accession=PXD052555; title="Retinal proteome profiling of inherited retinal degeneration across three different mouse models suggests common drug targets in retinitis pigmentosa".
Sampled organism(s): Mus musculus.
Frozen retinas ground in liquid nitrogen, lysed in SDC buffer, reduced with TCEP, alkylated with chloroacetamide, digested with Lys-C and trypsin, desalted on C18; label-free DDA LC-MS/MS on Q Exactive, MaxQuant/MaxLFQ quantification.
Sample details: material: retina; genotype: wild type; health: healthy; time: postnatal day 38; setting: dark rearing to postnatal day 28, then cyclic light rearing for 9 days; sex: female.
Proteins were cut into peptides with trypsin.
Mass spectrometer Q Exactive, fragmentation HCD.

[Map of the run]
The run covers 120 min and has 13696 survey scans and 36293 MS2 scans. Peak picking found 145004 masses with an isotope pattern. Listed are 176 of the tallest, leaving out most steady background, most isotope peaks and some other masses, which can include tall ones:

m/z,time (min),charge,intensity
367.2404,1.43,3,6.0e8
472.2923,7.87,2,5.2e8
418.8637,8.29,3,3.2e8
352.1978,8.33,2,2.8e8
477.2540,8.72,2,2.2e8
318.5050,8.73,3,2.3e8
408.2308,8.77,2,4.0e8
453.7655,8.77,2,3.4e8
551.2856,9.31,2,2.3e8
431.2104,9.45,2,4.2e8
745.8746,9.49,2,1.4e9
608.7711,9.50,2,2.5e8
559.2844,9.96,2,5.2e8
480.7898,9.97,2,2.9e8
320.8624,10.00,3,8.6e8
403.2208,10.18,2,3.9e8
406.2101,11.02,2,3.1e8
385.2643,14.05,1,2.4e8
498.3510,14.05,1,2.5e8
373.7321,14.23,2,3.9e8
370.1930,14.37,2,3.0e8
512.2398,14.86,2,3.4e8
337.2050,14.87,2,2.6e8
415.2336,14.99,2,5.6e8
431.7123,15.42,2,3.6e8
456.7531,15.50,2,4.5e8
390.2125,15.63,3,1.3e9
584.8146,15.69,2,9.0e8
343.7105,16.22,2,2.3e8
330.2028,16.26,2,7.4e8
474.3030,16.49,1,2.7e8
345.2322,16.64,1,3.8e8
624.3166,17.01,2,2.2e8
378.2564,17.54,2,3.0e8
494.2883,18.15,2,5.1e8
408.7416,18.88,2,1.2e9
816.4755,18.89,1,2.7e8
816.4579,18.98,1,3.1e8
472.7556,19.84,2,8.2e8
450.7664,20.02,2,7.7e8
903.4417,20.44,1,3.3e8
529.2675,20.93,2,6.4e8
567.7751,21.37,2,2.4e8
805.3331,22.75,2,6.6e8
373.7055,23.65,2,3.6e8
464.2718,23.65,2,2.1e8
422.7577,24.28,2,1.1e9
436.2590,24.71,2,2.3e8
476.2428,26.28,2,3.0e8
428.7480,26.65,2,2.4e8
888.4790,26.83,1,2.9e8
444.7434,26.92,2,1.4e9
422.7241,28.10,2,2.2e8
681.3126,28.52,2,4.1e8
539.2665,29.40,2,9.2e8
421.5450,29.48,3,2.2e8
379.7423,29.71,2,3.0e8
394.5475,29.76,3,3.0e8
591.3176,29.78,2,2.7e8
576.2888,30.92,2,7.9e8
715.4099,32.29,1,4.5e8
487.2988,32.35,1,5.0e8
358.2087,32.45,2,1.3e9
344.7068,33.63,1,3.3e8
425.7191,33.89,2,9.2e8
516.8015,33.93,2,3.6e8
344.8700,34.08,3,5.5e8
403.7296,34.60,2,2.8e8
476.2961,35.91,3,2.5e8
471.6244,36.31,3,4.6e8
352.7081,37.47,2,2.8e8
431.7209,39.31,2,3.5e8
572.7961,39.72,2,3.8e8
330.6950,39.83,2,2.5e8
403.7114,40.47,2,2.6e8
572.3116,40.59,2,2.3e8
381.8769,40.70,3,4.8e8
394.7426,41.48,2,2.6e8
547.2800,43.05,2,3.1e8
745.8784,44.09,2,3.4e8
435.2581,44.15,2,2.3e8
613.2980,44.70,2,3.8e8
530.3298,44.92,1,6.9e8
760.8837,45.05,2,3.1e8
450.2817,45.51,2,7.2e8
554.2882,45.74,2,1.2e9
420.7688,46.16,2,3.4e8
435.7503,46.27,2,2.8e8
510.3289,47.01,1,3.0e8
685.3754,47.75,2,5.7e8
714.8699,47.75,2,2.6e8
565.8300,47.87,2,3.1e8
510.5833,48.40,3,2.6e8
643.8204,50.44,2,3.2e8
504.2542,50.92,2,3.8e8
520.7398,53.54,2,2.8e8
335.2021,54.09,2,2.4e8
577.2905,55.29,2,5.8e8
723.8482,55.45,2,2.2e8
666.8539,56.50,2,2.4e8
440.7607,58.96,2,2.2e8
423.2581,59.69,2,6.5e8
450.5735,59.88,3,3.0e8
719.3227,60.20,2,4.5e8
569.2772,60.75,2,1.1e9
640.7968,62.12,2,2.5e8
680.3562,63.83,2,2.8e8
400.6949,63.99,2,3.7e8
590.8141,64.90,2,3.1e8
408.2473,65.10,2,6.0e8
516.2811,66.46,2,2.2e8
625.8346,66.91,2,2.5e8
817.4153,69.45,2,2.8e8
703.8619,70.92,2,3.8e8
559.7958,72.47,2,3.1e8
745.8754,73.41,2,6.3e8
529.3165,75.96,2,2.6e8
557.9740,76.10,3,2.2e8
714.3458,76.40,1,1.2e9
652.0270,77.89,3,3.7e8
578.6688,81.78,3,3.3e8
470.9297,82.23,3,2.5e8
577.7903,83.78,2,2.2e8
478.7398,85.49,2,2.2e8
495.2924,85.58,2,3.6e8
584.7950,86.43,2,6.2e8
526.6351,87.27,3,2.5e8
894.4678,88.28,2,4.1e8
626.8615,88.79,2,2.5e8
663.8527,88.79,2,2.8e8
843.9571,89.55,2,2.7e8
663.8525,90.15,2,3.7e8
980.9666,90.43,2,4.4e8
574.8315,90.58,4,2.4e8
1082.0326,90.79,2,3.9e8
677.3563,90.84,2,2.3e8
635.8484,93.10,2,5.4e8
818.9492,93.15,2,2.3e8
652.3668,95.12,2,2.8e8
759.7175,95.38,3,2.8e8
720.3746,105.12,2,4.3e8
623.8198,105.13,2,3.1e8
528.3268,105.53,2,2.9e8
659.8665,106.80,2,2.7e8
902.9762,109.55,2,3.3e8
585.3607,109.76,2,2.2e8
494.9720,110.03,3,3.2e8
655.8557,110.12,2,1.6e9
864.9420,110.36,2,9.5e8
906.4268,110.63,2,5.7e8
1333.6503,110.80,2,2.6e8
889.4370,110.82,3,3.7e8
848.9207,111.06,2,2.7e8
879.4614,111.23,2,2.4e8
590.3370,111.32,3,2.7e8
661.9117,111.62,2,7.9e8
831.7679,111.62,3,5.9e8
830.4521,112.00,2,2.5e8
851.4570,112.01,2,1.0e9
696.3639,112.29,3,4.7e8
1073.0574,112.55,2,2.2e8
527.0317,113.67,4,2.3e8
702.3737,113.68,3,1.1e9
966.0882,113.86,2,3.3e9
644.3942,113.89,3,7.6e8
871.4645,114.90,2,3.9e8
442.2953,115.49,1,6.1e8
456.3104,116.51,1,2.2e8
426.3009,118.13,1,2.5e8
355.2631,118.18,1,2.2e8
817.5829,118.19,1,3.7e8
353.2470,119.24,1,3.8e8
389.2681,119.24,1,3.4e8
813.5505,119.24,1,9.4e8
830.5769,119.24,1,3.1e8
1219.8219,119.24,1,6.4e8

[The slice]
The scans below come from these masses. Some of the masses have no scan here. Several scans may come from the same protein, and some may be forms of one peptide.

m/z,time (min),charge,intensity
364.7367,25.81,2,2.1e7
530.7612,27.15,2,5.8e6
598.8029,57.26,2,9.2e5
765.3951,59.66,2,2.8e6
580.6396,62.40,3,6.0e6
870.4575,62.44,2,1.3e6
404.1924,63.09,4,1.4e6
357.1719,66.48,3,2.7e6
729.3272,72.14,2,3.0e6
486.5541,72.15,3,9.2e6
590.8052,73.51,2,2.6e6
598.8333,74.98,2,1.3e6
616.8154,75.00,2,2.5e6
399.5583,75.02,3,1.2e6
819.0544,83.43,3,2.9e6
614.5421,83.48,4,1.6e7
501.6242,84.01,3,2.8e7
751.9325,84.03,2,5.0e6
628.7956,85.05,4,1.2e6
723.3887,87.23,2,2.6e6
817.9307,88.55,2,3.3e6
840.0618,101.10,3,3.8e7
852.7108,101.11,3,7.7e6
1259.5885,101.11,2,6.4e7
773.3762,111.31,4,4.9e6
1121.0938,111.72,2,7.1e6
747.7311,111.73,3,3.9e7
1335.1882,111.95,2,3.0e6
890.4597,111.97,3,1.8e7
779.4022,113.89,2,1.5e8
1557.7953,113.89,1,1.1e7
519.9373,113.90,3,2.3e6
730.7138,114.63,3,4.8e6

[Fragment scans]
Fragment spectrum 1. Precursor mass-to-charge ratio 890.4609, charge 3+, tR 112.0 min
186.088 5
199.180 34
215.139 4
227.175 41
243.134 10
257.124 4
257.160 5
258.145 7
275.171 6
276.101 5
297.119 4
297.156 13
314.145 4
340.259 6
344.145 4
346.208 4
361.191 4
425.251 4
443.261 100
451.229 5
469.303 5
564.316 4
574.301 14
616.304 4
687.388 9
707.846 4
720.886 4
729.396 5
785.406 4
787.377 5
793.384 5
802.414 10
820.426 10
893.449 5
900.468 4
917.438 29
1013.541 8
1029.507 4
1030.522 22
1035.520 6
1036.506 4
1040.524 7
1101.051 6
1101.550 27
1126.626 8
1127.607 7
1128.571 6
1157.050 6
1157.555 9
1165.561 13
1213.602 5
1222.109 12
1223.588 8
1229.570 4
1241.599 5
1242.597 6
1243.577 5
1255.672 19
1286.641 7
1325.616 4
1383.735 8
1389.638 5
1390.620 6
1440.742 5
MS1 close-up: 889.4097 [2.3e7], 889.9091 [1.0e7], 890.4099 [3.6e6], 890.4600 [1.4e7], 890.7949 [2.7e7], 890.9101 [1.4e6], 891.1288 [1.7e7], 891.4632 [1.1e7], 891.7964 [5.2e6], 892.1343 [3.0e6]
Possible peptides:
#1 LLIEMEQRLEQGQAIDDLMPAQK [almost certain]
Protein: Creatine kinase B-type (Ckb, Q04447)
Fragment assignments:
443.261 → y4
227.175 → b2
199.180 → a2
917.438 → y8
1101.550 → y10
1030.522 → y9
1255.672 → b10
574.301 → y5
1165.561 → y20(2+)
297.156 → int. PAQ
1222.109 → y21(2+)
802.414 → y7
820.426 → b14(2+)
243.134 → int. IE
1157.555 → y20-17(2+) iso1
687.388 → y6
1126.626 → b9
1383.735 → b11
1013.541 → b8
258.145 → y2-17
1286.641 → y12
340.259 → b3
275.171 → y2
1035.520 → y18(2+)
1157.050 → y20-17(2+)
1440.742 → b12
186.088 → int. QG
469.303 → b4
257.160 → y2-18
344.145 → int. IDD
720.886 → b12(2+)
314.145 → int. QGQ
215.139 → int. IE-28
346.208 → y3
425.251 → y4-18
707.846 → y13(2+)
257.124 → int. GQA

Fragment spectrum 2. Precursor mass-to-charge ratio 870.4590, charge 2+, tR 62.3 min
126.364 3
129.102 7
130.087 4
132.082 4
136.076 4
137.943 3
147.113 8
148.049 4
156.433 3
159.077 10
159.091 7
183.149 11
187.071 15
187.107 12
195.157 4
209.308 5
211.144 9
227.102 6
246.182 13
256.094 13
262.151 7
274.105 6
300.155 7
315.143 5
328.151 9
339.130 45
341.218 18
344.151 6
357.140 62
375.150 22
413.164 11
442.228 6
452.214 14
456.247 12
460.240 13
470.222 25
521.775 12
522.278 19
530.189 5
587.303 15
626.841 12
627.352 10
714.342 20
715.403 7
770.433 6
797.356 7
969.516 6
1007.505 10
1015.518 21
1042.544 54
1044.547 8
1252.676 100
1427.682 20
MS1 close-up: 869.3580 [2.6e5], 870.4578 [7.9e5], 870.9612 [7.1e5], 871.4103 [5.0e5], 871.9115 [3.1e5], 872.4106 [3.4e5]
Possible peptides:
#1 DASTIPIPETKPEDVK [almost certain]
Protein: High mobility group nucleosome-binding domain-containing protein 5 (Hmgn5, Q9JL35)
Fragment assignments:
1252.676 → y11
357.140 → b4-18
1042.544 → y9
470.222 → b5-18
375.150 → b4
587.303 → y5
187.071 → b2
246.182 → y2
256.094 → b3-18
626.841 → y11(2+)
456.247 → int. PETK
521.775 → y9(2+)
183.149 → int. IP-28
159.077 → a2
1007.505 → b10-18
328.151 → int. PET
211.144 → int. IP
147.113 → y1
715.403 → y6
129.102 → y1-18
227.102 → int. PE
274.105 → b3
130.087 → y1-17

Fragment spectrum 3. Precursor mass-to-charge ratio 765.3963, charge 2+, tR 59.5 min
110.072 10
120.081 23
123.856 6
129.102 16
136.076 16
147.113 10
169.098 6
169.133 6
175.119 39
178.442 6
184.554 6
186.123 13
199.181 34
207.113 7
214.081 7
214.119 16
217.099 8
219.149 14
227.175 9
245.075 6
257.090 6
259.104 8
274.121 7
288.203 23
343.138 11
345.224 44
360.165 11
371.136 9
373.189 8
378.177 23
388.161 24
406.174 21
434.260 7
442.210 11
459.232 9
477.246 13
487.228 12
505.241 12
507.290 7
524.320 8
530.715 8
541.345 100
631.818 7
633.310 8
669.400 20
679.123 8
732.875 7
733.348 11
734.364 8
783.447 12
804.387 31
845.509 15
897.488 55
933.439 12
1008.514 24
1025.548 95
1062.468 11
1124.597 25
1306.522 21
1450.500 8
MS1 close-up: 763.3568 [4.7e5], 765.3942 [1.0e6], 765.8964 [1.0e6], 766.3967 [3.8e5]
Possible peptides:
#1 GGGSFVQNNQPVGLR [almost certain]
Protein: Kinesin-1 heavy chain (Kif5b, Q61768)
Fragment assignments:
541.345 → y5
1025.548 → y9
897.488 → y8
345.224 → y3
175.119 → y1
388.161 → b5-18
1008.514 → y9-17
378.177 → a5
120.081 → imm(F)
288.203 → y2
406.174 → b5
669.400 → y6
477.246 → a6
505.241 → b6
487.228 → b6-18
783.447 → y7
524.320 → y5-17
259.104 → b4

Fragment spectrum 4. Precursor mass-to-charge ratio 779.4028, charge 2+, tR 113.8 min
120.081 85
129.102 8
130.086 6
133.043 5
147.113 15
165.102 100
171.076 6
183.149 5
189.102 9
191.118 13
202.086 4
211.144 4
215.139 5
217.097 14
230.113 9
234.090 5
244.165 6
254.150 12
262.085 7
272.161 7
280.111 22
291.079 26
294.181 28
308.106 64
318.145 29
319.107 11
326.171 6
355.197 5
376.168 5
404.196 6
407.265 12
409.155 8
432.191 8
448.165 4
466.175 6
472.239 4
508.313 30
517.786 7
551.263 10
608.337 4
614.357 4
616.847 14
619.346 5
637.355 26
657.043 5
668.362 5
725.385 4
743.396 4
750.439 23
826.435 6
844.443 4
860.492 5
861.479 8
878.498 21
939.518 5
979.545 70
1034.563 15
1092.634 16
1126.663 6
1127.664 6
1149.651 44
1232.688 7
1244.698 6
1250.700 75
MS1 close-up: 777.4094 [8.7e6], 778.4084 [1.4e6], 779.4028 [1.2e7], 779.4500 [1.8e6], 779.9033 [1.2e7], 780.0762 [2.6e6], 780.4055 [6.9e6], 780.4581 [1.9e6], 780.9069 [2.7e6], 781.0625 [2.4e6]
Possible peptides:
#1 FC[Carbamidomethyl]TGLTQIETLFK [almost certain]
Protein: Creatine kinase B-type (Ckb, Q04447)
Fragment assignments:
120.081 → imm(F)
1250.700 → y11
979.545 → y8
308.106 → b2
1149.651 → y10
508.313 → y4
294.181 → y2
637.355 → y5
750.439 → y6
280.111 → a2
878.498 → y7
1092.634 → y9
147.113 → y1
616.847 → y11-18(2+)
407.265 → y3
254.150 → int. TGL-18
319.107 → int. C[Carbamidomethyl]TG
230.113 → int. TQ
861.479 → y7-17
409.155 → b3
129.102 → y1-18
432.191 → int. C[Carbamidomethyl]TGL
272.161 → int. TGL
1232.688 → y11-18
262.085 → int. C[Carbamidomethyl]T
130.086 → y1-17
466.175 → b4
133.043 → imm(C(cam))
619.346 → y5-18
215.139 → int. LT
234.090 → int. C[Carbamidomethyl]T-28
860.492 → y7-18
448.165 → b4-18
472.239 → int. TQIE

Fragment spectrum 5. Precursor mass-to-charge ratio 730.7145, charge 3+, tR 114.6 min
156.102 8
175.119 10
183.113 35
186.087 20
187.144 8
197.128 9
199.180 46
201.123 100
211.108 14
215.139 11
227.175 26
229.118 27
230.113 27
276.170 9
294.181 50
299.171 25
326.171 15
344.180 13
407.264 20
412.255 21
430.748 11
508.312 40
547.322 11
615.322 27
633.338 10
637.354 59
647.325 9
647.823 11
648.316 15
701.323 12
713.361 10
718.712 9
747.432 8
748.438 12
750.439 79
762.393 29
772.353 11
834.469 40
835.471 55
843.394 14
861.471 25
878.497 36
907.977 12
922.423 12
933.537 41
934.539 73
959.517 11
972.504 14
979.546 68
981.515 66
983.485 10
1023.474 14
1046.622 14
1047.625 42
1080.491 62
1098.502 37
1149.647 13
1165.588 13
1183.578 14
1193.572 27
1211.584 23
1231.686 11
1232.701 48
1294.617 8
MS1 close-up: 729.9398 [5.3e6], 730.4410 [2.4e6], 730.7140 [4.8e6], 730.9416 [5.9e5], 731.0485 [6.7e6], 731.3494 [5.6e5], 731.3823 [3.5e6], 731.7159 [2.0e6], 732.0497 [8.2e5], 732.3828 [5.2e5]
Against scan 4, this peptide measures about 632.33 Da heavier. Shared peaks include that scan's y2, y3, y4, y5, y6, y7, y8 and y10. Shifted by that mass: scan 4's b4 to 1098.502 (b9 here).
Possible peptides:
#1 EVFTRFC[Carbamidomethyl]TGLTQIETLFK [almost certain]
Protein: Creatine kinase B-type (Ckb, Q04447)
Fragment assignments:
201.123 → a2
750.439 → y6
979.546 → y8
981.515 → y16(2+)
1080.491 → b9-18
637.354 → y5
294.181 → y2
508.312 → y4
1098.502 → b9
878.497 → y7
762.393 → b6-18
615.322 → b5-18
230.113 → int. TQ
1193.572 → b10-18
229.118 → b2
861.471 → y7-17
1211.584 → b10
407.264 → y3
326.171 → int. IET-18
972.504 → y16-18(2+)
1023.474 → b8-18
211.108 → b2-18
1149.647 → y10
344.180 → int. IET
907.977 → y15(2+)
922.423 → b7-18
215.139 → int. LT
430.748 → y7-18(2+)
633.338 → b5
197.128 → int. LT-18
276.170 → y2-18
187.144 → int. LT-28
1294.617 → b11-18

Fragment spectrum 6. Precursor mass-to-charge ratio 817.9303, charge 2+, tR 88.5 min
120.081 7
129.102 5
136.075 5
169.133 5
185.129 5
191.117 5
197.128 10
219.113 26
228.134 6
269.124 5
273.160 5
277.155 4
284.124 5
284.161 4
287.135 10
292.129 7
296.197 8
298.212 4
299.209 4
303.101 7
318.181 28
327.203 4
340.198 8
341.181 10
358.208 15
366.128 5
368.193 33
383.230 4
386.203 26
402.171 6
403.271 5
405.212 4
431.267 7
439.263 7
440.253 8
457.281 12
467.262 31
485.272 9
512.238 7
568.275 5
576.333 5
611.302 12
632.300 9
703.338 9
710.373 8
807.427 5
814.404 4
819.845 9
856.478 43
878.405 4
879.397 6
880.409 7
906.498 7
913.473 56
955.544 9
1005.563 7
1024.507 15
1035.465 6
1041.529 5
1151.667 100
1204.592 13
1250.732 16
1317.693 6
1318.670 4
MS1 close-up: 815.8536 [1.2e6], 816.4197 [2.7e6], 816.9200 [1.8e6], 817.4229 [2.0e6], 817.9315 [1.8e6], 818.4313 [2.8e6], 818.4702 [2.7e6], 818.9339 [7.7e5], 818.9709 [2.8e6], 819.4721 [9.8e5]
Possible peptides:
#1 FAVLYQPLAGNDQAK [almost certain]
Protein: Receptor-type tyrosine-protein phosphatase zeta (Ptprz1, B9EKR1)
Fragment assignments:
913.473 → y9
318.181 → b3
219.113 → b2
1024.507 → y10-17
1204.592 → y11
632.300 → y6
703.338 → y7
120.081 → imm(F)
431.267 → b4
136.075 → imm(Y)
191.117 → a2
568.275 → int. PLAGND
1041.529 → y10
403.271 → a4
129.102 → y1-18
405.212 → int. LYQ
Likely interfering peptide: GTAGVVPVVPGEVEVVK (2+, m/z 818.47): b4 287.135, b5 386.203, b6 485.272, y8 856.478, y9 955.544, y11 1151.667, y12 1250.732

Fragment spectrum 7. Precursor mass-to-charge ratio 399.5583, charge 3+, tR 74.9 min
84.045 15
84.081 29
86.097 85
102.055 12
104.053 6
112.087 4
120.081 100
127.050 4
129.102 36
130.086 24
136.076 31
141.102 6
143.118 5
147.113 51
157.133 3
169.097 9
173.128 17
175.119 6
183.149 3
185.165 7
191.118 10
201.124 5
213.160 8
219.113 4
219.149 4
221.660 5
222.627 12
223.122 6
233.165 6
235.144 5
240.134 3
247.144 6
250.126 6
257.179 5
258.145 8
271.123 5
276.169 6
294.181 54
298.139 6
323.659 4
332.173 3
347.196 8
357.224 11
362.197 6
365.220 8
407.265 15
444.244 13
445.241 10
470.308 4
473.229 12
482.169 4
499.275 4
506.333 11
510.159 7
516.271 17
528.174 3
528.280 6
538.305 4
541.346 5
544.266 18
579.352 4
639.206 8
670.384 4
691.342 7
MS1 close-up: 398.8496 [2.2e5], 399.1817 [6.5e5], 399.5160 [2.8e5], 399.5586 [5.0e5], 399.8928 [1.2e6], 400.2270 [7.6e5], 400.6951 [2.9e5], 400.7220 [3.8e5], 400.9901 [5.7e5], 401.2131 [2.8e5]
Possible peptides:
#1 MRGQAFVIFK [almost certain]
Protein: U2 small nuclear ribonucleoprotein B'' (Snrpb2, Q9CQI7) (or a close relative)
Fragment assignments:
120.081 → imm(F)
86.097 → imm(L/I)
294.181 → y2
147.113 → y1
129.102 → y1-18
84.081 → imm(K-17)
130.086 → y1-17
544.266 → b5
516.271 → a5
407.265 → y3
84.045 → imm(Q-17)
473.229 → b4
506.333 → y4
191.118 → int. AF-28
213.160 → int. VI
185.165 → int. VI-28
276.169 → y2-18
104.053 → imm(M)
247.144 → int. FV
271.123 → b2-17
219.149 → int. FV-28
219.113 → int. AF
112.087 → imm(R-17)

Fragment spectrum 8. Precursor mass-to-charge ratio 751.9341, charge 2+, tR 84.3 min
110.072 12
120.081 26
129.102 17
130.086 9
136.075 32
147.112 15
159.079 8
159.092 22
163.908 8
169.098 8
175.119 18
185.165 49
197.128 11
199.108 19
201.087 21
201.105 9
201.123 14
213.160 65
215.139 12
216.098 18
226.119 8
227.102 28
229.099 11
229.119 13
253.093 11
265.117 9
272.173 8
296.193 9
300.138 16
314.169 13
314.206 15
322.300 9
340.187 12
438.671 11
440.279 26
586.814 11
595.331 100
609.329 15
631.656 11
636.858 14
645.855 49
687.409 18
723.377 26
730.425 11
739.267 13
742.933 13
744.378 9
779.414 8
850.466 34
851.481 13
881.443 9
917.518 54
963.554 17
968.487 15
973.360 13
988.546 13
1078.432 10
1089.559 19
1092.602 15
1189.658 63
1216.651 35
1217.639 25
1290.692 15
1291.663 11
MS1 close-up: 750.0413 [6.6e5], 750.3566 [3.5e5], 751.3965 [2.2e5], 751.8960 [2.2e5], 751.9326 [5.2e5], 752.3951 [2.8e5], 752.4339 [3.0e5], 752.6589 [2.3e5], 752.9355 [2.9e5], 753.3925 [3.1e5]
Possible peptides:
#1 VLTPELYAELRAK [almost certain]
Protein: Creatine kinase B-type (Ckb, Q04447)
Fragment assignments:
595.331 → y10(2+)
213.160 → b2
1189.658 → y10
185.165 → a2
645.855 → y11(2+)
850.466 → y7
136.075 → imm(Y)
227.102 → int. PE
201.087 → int. AE
199.108 → int. TP
687.409 → y6
129.102 → y1-18
963.554 → y8
314.206 → b3
1290.692 → y11
147.112 → y1
1092.602 → y9
201.123 → y2-17
636.858 → y11-18(2+)
742.933 → p-18(2+)
314.169 → int. AEL
215.139 → int. LT
340.187 → int. PEL
197.128 → int. LT-18
586.814 → y10-17(2+)
130.086 → y1-17
296.193 → b3-18

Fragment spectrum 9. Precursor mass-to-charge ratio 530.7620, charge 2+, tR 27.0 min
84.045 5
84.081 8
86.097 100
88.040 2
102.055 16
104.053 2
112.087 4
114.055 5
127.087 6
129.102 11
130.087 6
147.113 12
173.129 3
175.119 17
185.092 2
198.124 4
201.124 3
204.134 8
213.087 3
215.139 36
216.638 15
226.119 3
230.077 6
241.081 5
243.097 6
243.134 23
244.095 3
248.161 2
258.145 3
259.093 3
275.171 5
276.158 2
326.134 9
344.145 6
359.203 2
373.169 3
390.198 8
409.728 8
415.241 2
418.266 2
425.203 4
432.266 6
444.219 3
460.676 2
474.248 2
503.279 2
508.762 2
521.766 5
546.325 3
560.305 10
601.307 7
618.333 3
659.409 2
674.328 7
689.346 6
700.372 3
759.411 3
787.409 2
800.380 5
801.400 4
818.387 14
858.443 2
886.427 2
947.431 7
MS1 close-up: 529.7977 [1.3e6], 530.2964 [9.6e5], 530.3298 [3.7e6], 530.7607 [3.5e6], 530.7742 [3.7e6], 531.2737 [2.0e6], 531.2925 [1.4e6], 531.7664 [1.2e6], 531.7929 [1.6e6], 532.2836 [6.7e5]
Possible peptides:
#1 IEEEGLNEK [almost certain]
Protein: High mobility group nucleosome-binding domain-containing protein 5 (Hmgn5, Q9JL35)
Fragment assignments:
86.097 → imm(L/I)
215.139 → a2
243.134 → b2
102.055 → imm(E)
818.387 → y7
147.113 → y1
129.102 → y1-18
560.305 → y5
390.198 → y3
84.081 → imm(K-17)
947.431 → y8
130.087 → y1-17
689.346 → y6
241.081 → int. EE-18
84.045 → imm(E-18)
800.380 → y7-18
258.145 → y2-18
373.169 → y3-17
259.093 → int. EE
276.158 → y2
503.279 → y4

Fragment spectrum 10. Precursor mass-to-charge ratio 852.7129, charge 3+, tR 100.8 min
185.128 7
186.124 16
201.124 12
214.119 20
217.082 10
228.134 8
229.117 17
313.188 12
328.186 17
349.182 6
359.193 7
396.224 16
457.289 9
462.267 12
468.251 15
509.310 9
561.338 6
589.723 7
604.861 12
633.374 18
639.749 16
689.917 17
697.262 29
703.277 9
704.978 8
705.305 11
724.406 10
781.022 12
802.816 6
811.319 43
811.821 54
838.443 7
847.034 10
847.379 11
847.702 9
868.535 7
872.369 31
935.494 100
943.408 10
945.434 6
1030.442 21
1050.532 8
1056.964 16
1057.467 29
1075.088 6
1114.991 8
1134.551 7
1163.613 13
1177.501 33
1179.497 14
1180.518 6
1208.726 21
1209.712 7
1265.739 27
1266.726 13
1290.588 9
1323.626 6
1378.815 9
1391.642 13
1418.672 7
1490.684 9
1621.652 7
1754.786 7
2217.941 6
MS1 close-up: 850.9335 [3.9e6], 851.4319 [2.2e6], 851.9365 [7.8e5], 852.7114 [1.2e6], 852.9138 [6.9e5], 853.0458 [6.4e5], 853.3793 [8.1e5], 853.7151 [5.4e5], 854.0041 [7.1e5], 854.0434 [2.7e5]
Possible peptides:
#1 TDLNPDNLQGGDDLDPNYVLSSR + a potassium ion in place of a proton (+37.956 Da) (site open) [about even]
Protein: Creatine kinase B-type (Ckb, Q04447), if the peptide is right
Fragment assignments:
935.494 → y8
1057.467 → y19(2+) iso1
1056.964 → y19(2+)
468.251 → y8(2+)
1163.613 → y10
462.267 → y4
217.082 → b2
724.406 → y6
847.034 → p-17(3+)
1490.684 → y14-17
1050.532 → y9
1621.652 → b15
838.443 → y7
349.182 → y3
561.338 → y5

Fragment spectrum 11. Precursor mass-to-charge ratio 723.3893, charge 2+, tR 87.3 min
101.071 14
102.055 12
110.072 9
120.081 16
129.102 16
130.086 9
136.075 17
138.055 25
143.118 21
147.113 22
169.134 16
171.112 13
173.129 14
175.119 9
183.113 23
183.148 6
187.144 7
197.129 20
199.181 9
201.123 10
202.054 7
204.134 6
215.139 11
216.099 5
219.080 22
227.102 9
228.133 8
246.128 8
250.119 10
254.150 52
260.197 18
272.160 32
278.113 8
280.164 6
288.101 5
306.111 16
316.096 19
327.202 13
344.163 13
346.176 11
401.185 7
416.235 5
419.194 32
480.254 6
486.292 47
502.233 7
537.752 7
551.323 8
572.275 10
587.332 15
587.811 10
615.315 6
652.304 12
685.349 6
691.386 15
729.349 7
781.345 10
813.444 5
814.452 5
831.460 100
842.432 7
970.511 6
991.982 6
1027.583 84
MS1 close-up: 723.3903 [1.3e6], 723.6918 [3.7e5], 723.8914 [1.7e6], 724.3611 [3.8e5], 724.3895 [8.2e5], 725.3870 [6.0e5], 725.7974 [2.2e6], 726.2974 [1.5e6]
Possible peptides:
#1 LSAM[Oxidation]PVPFTPELK [almost certain]
Protein: High mobility group nucleosome-binding domain-containing protein 5 (Hmgn5, Q9JL35)
Fragment assignments:
831.460 → y7
1027.583 → y9
254.150 → b3-18
486.292 → y4
419.194 → b4
272.160 → b3
183.113 → b2-18
147.113 → y1
219.080 → int. AM[Oxidation]
197.129 → int. PV
260.197 → y2
129.102 → y1-18
169.134 → int. PV-28
306.111 → int. SAM[Oxidation]
120.081 → imm(F)
691.386 → p-64(2+)
587.332 → y5
173.129 → a2
344.163 → int. M[Oxidation]PV
102.055 → imm(E)
346.176 → int. PFT
587.811 → y10(2+)
201.123 → b2
572.275 → int. PFTPE
130.086 → y1-17
227.102 → int. PE
401.185 → b4-18
615.315 → b6
416.235 → y7(2+)
288.101 → int. SAM[Oxidation]-18
814.452 → y7-18 iso1
813.444 → y7-18

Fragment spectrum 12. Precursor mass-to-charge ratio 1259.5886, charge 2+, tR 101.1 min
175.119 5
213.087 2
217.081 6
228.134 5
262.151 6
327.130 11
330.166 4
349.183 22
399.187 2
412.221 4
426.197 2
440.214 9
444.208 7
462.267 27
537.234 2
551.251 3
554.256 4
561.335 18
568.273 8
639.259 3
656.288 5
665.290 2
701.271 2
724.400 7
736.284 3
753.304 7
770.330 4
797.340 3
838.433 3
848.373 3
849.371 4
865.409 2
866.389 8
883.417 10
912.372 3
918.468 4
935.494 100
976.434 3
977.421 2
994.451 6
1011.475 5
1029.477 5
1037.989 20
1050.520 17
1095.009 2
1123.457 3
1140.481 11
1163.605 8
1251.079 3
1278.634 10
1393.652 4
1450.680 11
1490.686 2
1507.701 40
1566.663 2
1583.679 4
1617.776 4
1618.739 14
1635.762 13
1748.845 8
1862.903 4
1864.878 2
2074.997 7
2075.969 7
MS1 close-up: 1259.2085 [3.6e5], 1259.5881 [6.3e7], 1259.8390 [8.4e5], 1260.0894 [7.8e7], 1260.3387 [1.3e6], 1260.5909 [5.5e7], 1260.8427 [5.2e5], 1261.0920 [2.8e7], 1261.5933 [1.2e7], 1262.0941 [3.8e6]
Possible peptides:
#1 TDLNPDNLQGGDDLDPNYVLSSR [almost certain]
Protein: Creatine kinase B-type (Ckb, Q04447)
Fragment assignments:
935.494 → y8
1507.701 → y14
462.267 → y4
349.183 → y3
1037.989 → y19(2+)
561.335 → y5
1050.520 → y9
1618.739 → y15-17
1635.762 → y15
1450.680 → y13
327.130 → int. NPD
883.417 → b8
1278.634 → y11
440.214 → int. DLNP
568.273 → int. PDNLQ
866.389 → b8-17
1163.605 → y10
1748.845 → y16
724.400 → y6
444.208 → b4
753.304 → b7-17
262.151 → y2
217.081 → b2
994.451 → b9-17
1029.477 → y19-17(2+)
1011.475 → b9
656.288 → b6
175.119 → y1
228.134 → int. LN
330.166 → b3
770.330 → b7
1393.652 → y12
918.468 → y8-17
1583.679 → b15
1862.903 → y17
1251.079 → p-17(2+)
639.259 → b6-17
213.087 → int. PD
426.197 → b4-18
1095.009 → y20(2+)
1490.686 → y14-17
1566.663 → b15-17
865.409 → b8-18

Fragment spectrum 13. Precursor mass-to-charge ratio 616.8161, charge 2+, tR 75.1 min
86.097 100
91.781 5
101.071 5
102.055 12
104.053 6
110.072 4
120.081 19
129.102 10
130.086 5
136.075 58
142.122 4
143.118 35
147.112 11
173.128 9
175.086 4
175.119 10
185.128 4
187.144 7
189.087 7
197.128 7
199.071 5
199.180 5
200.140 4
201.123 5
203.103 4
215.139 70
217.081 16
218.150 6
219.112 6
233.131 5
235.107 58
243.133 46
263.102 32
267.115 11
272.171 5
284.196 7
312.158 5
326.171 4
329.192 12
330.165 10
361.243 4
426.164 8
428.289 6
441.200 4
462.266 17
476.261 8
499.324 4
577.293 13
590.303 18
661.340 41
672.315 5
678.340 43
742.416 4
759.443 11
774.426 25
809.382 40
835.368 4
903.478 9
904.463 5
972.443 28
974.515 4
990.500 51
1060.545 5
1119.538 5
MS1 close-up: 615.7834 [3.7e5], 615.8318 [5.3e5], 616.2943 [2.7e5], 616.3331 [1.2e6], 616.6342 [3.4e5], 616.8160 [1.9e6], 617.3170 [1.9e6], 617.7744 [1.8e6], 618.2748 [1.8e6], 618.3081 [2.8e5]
Possible peptides:
#1 LESELANFGPR [almost certain]
Protein: Structural maintenance of chromosomes protein 1A (Smc1a, Q9CU62)
Fragment assignments:
86.097 → imm(L/I)
215.139 → a2
990.500 → y9
243.133 → b2
661.340 → y6
774.426 → y7
120.081 → imm(F)
590.303 → y5
217.081 → int. ES
102.055 → imm(E)
329.192 → y3
330.165 → b3
175.119 → y1
476.261 → y4
189.087 → int. ES-28
1119.538 → y10
199.071 → int. ES-18
312.158 → b3-18
272.171 → y2
185.128 → int. LA
441.200 → b4-18

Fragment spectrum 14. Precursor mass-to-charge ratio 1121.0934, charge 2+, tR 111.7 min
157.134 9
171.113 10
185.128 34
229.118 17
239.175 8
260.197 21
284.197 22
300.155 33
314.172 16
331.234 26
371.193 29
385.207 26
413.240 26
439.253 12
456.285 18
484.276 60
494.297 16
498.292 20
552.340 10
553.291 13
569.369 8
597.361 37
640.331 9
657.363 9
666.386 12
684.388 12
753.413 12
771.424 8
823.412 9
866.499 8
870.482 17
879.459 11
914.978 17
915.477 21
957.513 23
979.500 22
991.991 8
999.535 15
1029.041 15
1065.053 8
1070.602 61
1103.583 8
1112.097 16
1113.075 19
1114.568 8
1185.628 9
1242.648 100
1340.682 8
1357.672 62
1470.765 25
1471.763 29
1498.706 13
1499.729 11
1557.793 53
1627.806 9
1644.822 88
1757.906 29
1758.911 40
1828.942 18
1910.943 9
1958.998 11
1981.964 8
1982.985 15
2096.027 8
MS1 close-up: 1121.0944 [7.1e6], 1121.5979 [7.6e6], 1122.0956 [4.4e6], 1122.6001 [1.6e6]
Possible peptides:
#1 LAVEALSSLDGDLSGRYYALK [almost certain]
Protein: Creatine kinase B-type (Ckb, Q04447)
Fragment assignments:
1242.648 → y11
1644.822 → y15
1357.672 → y12
1070.602 → y9
484.276 → b5
1557.793 → y14
1758.911 → y16 iso1
597.361 → b6
185.128 → b2
300.155 → int. AVE
1757.906 → y16
1471.763 → y13 iso1
371.193 → int. AVEA
413.240 → b4
331.234 → y3
1470.765 → y13
957.513 → y8
979.500 → y18(2+)
284.197 → b3
260.197 → y2
915.477 → y17(2+) iso1
1828.942 → y17
456.285 → a5
870.482 → y7
914.978 → y17(2+)
229.118 → int. VE
1112.097 → p-18(2+)
494.297 → y4
314.172 → int. EAL
1029.041 → y19(2+)
999.535 → b10
753.413 → b8-18
666.386 → b7-18
684.388 → b7
879.459 → y16(2+)
171.113 → int. AV
1185.628 → y10
1627.806 → y15-17
1910.943 → b18
157.134 → a2
640.331 → y5-17
657.363 → y5
866.499 → b9-18
771.424 → b8
569.369 → a6

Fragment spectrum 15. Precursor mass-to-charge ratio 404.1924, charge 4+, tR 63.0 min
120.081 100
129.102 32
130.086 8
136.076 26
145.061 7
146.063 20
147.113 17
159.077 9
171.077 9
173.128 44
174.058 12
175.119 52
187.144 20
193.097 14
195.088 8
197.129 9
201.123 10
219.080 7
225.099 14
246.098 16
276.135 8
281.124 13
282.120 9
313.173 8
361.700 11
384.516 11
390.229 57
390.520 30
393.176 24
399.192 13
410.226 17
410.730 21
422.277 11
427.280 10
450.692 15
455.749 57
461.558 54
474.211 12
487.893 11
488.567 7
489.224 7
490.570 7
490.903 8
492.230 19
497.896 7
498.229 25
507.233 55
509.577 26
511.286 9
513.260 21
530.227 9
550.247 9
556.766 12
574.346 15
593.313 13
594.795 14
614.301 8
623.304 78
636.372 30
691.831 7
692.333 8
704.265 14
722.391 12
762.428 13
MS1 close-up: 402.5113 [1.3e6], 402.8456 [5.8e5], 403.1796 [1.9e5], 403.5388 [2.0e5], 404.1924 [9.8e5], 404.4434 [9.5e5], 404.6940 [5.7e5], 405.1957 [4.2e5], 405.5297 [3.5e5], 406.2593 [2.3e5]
Possible peptides:
#1 SGSHGYDMSTFIRR [almost certain]
Protein: Clathrin coat assembly protein AP180 (Snap91, Q61548)
Fragment assignments:
120.081 → imm(F)
623.304 → y10(2+)
390.229 → y6(2+)
455.749 → y7(2+)
461.558 → y11(3+)
175.119 → y1
136.076 → imm(Y)
509.577 → y13(3+)
513.260 → y8(2+)
574.346 → y4-17
225.099 → int. SH
704.265 → b7
594.795 → y9(2+)
762.428 → y6-17
427.280 → y3-17
282.120 → int. GSH
692.333 → y11(2+) iso1
195.088 → int. HG
490.903 → y12(3+) iso1
614.301 → y10-18(2+)
490.570 → y12(3+)
219.080 → int. MS
145.061 → b2
691.831 → y11(2+)

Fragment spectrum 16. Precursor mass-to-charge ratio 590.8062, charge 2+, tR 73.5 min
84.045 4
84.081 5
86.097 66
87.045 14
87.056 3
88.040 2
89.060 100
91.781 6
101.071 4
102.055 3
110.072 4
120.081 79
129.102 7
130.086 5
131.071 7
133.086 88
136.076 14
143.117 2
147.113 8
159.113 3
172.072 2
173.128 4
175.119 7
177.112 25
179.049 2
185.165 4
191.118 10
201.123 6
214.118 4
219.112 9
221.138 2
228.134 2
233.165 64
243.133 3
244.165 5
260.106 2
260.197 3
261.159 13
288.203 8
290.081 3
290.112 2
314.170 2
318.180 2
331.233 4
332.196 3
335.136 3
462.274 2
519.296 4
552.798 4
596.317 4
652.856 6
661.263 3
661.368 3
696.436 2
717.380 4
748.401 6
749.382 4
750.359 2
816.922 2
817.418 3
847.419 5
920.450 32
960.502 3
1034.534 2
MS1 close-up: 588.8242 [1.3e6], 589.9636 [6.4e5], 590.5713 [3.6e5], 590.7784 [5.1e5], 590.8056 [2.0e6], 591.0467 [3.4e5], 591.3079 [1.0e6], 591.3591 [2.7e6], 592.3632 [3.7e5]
Possible peptides:
#1 FLGDSAAGMAIK [almost certain]
Protein: Hypoxia up-regulated protein 1 (Hyou1, Q9JKR6)
Fragment assignments:
120.081 → imm(F)
86.097 → imm(L/I)
233.165 → a2
920.450 → y10
261.159 → b2
147.113 → y1
129.102 → y1-18
748.401 → y8
84.081 → imm(K-17)
130.086 → y1-17
519.296 → y5
331.233 → y3
260.197 → y2
661.368 → y7
462.274 → y4
318.180 → b3
88.040 → imm(D)
260.106 → int. AGM

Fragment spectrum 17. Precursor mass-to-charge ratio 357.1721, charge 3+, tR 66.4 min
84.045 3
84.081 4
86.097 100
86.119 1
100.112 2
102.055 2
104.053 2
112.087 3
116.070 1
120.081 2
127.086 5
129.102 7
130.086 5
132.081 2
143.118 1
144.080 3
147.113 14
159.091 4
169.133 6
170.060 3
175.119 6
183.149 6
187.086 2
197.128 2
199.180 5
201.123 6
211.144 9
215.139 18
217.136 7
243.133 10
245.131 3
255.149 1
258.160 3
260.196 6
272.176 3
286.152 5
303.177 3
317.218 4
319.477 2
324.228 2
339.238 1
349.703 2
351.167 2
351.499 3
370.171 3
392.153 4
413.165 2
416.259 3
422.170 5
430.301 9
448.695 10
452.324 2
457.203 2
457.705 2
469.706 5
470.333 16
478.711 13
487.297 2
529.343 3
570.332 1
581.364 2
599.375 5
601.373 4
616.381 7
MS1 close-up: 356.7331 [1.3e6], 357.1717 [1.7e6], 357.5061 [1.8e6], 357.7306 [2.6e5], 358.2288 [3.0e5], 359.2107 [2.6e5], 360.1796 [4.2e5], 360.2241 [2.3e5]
Possible peptides: no confident match

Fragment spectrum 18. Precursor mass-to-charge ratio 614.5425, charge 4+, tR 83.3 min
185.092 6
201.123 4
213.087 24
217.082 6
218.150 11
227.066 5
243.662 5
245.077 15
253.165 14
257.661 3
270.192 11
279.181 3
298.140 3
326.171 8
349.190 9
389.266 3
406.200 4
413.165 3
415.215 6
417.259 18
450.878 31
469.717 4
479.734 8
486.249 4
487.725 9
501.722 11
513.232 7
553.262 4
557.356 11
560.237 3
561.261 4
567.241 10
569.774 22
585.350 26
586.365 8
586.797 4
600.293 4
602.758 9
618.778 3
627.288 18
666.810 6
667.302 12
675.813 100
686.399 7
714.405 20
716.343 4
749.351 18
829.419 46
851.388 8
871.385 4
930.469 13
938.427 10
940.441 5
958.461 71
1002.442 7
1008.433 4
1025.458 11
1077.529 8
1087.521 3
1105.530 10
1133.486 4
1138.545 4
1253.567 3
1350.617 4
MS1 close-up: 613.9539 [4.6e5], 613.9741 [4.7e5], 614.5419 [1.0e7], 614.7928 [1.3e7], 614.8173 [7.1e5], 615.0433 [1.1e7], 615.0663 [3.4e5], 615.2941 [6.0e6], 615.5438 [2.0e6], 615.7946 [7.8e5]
Possible peptides:
#1 LRFPAEDEFPDLSSHNNHMAK [almost certain]
Protein: Creatine kinase B-type (Ckb, Q04447)
Fragment assignments:
675.813 → y12(2+)
958.461 → b8
829.419 → b7
450.878 → y12(3+)
585.350 → b5
213.087 → int. PD
569.774 → y10(2+)
417.259 → b3
627.288 → y11(2+)
749.351 → y13(2+)
245.077 → int. ED
253.165 → b2-17
930.469 → a8
667.302 → y12-17(2+)
557.356 → a5
218.150 → y2
1025.458 → y9
270.192 → b2
1105.530 → b9
938.427 → y8
349.190 → y3
1077.529 → a9
479.734 → b8(2+)
851.388 → y7
326.171 → int. PDL
513.232 → y9(2+)
217.082 → int. ED-28
185.092 → int. PD-28
666.810 → y12-18(2+)
415.215 → b7(2+)
227.066 → int. ED-18
600.293 → y5
561.261 → y10-17(2+)
871.385 → y15(2+)
201.123 → y2-17
1350.617 → y12
1008.433 → y9-17
486.249 → y4
1138.545 → y10
469.717 → y8(2+)
298.140 → int. PAE
413.165 → int. PAED
257.661 → b4(2+)
1087.521 → b9-18
1253.567 → y11
618.778 → y11-17(2+)
389.266 → a3

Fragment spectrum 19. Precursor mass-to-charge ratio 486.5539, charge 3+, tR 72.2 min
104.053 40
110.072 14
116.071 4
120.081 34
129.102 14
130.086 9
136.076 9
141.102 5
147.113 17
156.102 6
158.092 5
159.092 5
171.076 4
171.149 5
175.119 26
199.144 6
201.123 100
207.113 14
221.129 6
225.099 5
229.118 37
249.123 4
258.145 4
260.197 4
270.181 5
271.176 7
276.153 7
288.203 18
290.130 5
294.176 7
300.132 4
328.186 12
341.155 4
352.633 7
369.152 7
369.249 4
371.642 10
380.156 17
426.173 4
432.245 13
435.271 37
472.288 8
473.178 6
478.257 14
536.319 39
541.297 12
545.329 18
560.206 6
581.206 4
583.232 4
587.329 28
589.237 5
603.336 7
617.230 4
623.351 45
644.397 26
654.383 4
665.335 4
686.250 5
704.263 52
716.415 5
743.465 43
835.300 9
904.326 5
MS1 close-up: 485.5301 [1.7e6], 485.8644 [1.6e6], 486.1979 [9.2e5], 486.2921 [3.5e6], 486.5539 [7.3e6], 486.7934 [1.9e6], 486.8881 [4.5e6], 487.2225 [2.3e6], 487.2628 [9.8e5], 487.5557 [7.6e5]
Possible peptides:
#1 SGSHGYDMSTFIR [almost certain]
Protein: Clathrin coat assembly protein AP180 (Snap91, Q61548)
Fragment assignments:
704.263 → b7
623.351 → y5
104.053 → imm(M)
536.319 → y4
435.271 → y3
120.081 → imm(F)
175.119 → y1
288.203 → y2
110.072 → imm(H)
136.076 → imm(Y)
835.300 → b8
271.176 → y2-17
369.152 → b4
352.633 → b7(2+)
473.178 → int. HGYD
221.129 → int. TF-28
686.250 → b7-18
904.326 → b9-18
589.237 → b6
225.099 → int. SH
158.092 → y1-17
426.173 → b5
341.155 → a4
249.123 → int. TF

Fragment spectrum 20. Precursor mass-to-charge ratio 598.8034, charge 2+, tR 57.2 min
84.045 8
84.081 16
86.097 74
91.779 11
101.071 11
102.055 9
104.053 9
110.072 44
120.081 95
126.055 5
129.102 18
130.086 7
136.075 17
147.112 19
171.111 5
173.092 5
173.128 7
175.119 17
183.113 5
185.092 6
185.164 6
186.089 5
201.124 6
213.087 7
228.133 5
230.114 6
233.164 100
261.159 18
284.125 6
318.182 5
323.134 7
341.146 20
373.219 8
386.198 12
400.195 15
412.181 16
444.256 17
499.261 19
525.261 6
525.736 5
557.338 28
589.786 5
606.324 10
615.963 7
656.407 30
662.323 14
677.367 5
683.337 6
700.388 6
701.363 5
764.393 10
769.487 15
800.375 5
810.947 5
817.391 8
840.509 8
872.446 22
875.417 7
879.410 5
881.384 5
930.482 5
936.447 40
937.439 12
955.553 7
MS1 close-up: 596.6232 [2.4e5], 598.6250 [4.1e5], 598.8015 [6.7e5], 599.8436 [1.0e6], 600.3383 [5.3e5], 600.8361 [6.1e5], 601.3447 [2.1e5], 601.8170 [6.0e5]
Against scan 16, the neutral mass is about 15.99 Da heavier. The peaks in common include scan 16's b2, b3 and y1. Shifted by that mass: scan 16's y7 to 677.367, y8 to 764.393, y10 to 936.447.
Possible peptides:
#1 FLGDSAAGM[Oxidation]AIK [almost certain]
Protein: Hypoxia up-regulated protein 1 (Hyou1, Q9JKR6)
Fragment assignments:
233.164 → a2
120.081 → imm(F)
86.097 → imm(L/I)
936.447 → y10
872.446 → y10-64
147.112 → y1
261.159 → b2
129.102 → y1-18
84.081 → imm(K-17)
662.323 → b7
764.393 → y8
606.324 → y6
104.053 → imm(M)
130.086 → y1-17
525.261 → y11(2+)
230.114 → int. SAA
677.367 → y7
171.111 → int. LG
318.182 → b3
589.786 → p-18(2+)
879.410 → y9

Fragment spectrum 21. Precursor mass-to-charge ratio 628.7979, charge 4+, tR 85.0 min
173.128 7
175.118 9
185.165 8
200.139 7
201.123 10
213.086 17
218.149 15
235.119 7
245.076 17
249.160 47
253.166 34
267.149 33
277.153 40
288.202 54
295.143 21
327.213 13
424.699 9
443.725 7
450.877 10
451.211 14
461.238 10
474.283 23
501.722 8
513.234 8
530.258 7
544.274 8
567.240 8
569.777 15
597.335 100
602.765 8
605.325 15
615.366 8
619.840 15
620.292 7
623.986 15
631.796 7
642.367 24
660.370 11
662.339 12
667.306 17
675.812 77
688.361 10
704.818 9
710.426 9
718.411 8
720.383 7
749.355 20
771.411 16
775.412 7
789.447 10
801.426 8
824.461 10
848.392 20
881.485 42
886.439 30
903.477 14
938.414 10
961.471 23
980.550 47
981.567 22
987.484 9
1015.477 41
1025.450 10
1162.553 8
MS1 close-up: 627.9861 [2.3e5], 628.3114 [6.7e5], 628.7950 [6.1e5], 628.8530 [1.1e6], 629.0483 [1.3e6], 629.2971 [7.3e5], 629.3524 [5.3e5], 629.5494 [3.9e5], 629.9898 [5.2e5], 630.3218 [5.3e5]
Against scan 18, this peptide measures about 57.02 Da heavier. Shared peaks include that scan's y2, y8, y9, y9(2+), y10(2+), y12(2+), y12(3+) and y13(2+). Moved by the same mass, divided by the ion's charge: that scan's b2 to 327.213, b3 to 474.283, b5 to 642.367, b7 to 886.439, b7(2+) to 443.725.
Possible peptides:
#1 [Carbamidomethyl]-LRFPAEDEFPDLSSHNNHMAK [about even]
Protein: Creatine kinase B-type (Ckb, Q04447), if the peptide is right
Fragment assignments:
675.812 → y12(2+)
1015.477 → b8
886.439 → b7
642.367 → b5
474.283 → b3
749.355 → y13(2+)
667.306 → y12-17(2+)
771.411 → b6
218.149 → y2
569.777 → y10(2+)
451.211 → y12(3+) iso1
327.213 → b2
450.877 → y12(3+)
201.123 → y2-17
1025.450 → y9
938.414 → y8
987.484 → a8
513.234 → y9(2+)
1162.553 → b9
443.725 → b7(2+)
200.139 → y2-18
235.119 → y4-17(2+)

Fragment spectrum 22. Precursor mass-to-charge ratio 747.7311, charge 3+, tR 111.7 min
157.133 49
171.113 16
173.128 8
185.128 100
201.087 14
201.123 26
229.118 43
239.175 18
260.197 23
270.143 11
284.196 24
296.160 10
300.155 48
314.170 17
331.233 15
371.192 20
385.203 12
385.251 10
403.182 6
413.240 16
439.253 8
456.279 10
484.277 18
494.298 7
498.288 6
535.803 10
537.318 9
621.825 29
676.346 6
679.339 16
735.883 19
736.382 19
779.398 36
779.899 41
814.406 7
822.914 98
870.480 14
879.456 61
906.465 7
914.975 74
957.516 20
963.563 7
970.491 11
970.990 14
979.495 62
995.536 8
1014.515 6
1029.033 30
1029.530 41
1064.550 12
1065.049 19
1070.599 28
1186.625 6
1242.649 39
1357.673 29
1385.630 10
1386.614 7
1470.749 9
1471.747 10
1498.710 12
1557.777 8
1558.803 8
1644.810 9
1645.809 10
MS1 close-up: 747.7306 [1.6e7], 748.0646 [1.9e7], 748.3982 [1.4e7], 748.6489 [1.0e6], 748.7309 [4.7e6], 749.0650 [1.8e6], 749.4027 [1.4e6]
The same neutral mass as scan 14, in a different charge state and at about the same time. The peaks in common include that scan's y12, y13, y14, y15, y16(2+), y17(2+), y18(2+) and y19(2+).
Possible peptides:
#1 LAVEALSSLDGDLSGRYYALK [almost certain]
Protein: Creatine kinase B-type (Ckb, Q04447)
Fragment assignments:
185.128 → b2
822.914 → y15(2+)
914.975 → y17(2+)
979.495 → y18(2+)
879.456 → y16(2+)
157.133 → a2
300.155 → int. AVE
229.118 → int. VE
779.899 → y14(2+) iso1
1029.530 → y19(2+) iso1
1242.649 → y11
779.398 → y14(2+)
1029.033 → y19(2+)
1357.673 → y12
621.825 → y11(2+)
1070.599 → y9
201.123 → int. LS
284.196 → b3
260.197 → y2
957.516 → y8
371.192 → int. AVEA
736.382 → y13(2+) iso1
735.883 → y13(2+)
1065.049 → y20(2+) iso1
484.277 → b5
314.170 → int. EAL
679.339 → y12(2+)
413.240 → b4
171.113 → int. AV
331.233 → y3
201.087 → int. EA
970.990 → y18-17(2+)
870.480 → y7
1064.550 → y20(2+)
970.491 → y18-18(2+)
1645.809 → y15 iso1
456.279 → a5
1471.747 → y13 iso1
296.160 → int. EAL-18
535.803 → y9(2+)
1470.749 → y13
1644.810 → y15
173.128 → int. LS-28
1557.777 → y14
494.298 → y4
814.406 → y15-17(2+)
906.465 → y17-17(2+)
403.182 → int. SSLD

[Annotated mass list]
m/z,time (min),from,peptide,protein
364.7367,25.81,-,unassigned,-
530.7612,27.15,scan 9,IEEEGLNEK,Hmgn5
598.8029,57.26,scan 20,FLGDSAAGM[Oxidation]AIK,Hyou1
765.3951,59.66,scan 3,GGGSFVQNNQPVGLR,Kif5b
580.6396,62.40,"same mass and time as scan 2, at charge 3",DASTIPIPETKPEDVK,Hmgn5
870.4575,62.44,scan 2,DASTIPIPETKPEDVK,Hmgn5
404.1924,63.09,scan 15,SGSHGYDMSTFIRR,Snap91
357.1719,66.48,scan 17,unassigned,-
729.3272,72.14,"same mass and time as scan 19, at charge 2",SGSHGYDMSTFIR,Snap91
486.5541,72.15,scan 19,SGSHGYDMSTFIR,Snap91
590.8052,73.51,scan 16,FLGDSAAGMAIK,Hyou1
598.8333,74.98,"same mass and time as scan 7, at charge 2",MRGQAFVIFK,Snrpb2 (or a close relative)
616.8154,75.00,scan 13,LESELANFGPR,Smc1a
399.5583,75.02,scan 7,MRGQAFVIFK,Snrpb2 (or a close relative)
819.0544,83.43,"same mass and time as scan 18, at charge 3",LRFPAEDEFPDLSSHNNHMAK,Ckb
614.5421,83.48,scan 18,LRFPAEDEFPDLSSHNNHMAK,Ckb
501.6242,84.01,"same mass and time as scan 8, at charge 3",VLTPELYAELRAK,Ckb
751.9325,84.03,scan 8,VLTPELYAELRAK,Ckb
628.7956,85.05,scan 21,[Carbamidomethyl]-LRFPAEDEFPDLSSHNNHMAK (uncertain),"Ckb, if the peptide is right"
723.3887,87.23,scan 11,LSAM[Oxidation]PVPFTPELK,Hmgn5
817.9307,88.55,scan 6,FAVLYQPLAGNDQAK,Ptprz1
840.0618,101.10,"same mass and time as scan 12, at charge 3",TDLNPDNLQGGDDLDPNYVLSSR,Ckb
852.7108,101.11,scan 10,"TDLNPDNLQGGDDLDPNYVLSSR, carrying a potassium ion in place of a proton (+37.956 Da) at an undetermined site (only a guess)","Ckb, if the peptide is right"
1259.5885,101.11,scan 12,TDLNPDNLQGGDDLDPNYVLSSR,Ckb
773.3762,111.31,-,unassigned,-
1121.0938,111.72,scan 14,LAVEALSSLDGDLSGRYYALK,Ckb
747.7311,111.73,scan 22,LAVEALSSLDGDLSGRYYALK,Ckb
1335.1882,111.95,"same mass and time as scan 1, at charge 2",LLIEMEQRLEQGQAIDDLMPAQK,Ckb
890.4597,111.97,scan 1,LLIEMEQRLEQGQAIDDLMPAQK,Ckb
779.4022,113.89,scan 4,FC[Carbamidomethyl]TGLTQIETLFK,Ckb
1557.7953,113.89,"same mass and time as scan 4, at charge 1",FC[Carbamidomethyl]TGLTQIETLFK,Ckb
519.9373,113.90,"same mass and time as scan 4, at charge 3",FC[Carbamidomethyl]TGLTQIETLFK,Ckb
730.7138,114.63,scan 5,EVFTRFC[Carbamidomethyl]TGLTQIETLFK,Ckb

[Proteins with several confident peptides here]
- Scans 1, 4, 5, 8, 12, 14, 18 and 22: 7 peptides of Creatine kinase B-type (Ckb, Q04447). These scans cover residues 12-45, 108-130, 157-177, 248-265 and 359-381 of its 381 residues. Scans 10 and 21 may belong here too.
- Scans 2, 9 and 11: 3 peptides of High mobility group nucleosome-binding domain-containing protein 5 (Hmgn5, Q9JL35). These scans cover residues 21-33, 54-69 and 153-161 of its 406 residues.
- Scans 15 and 19: 2 peptides of Clathrin coat assembly protein AP180 (Snap91, Q61548). These scans cover residues 113-126 of its 901 residues.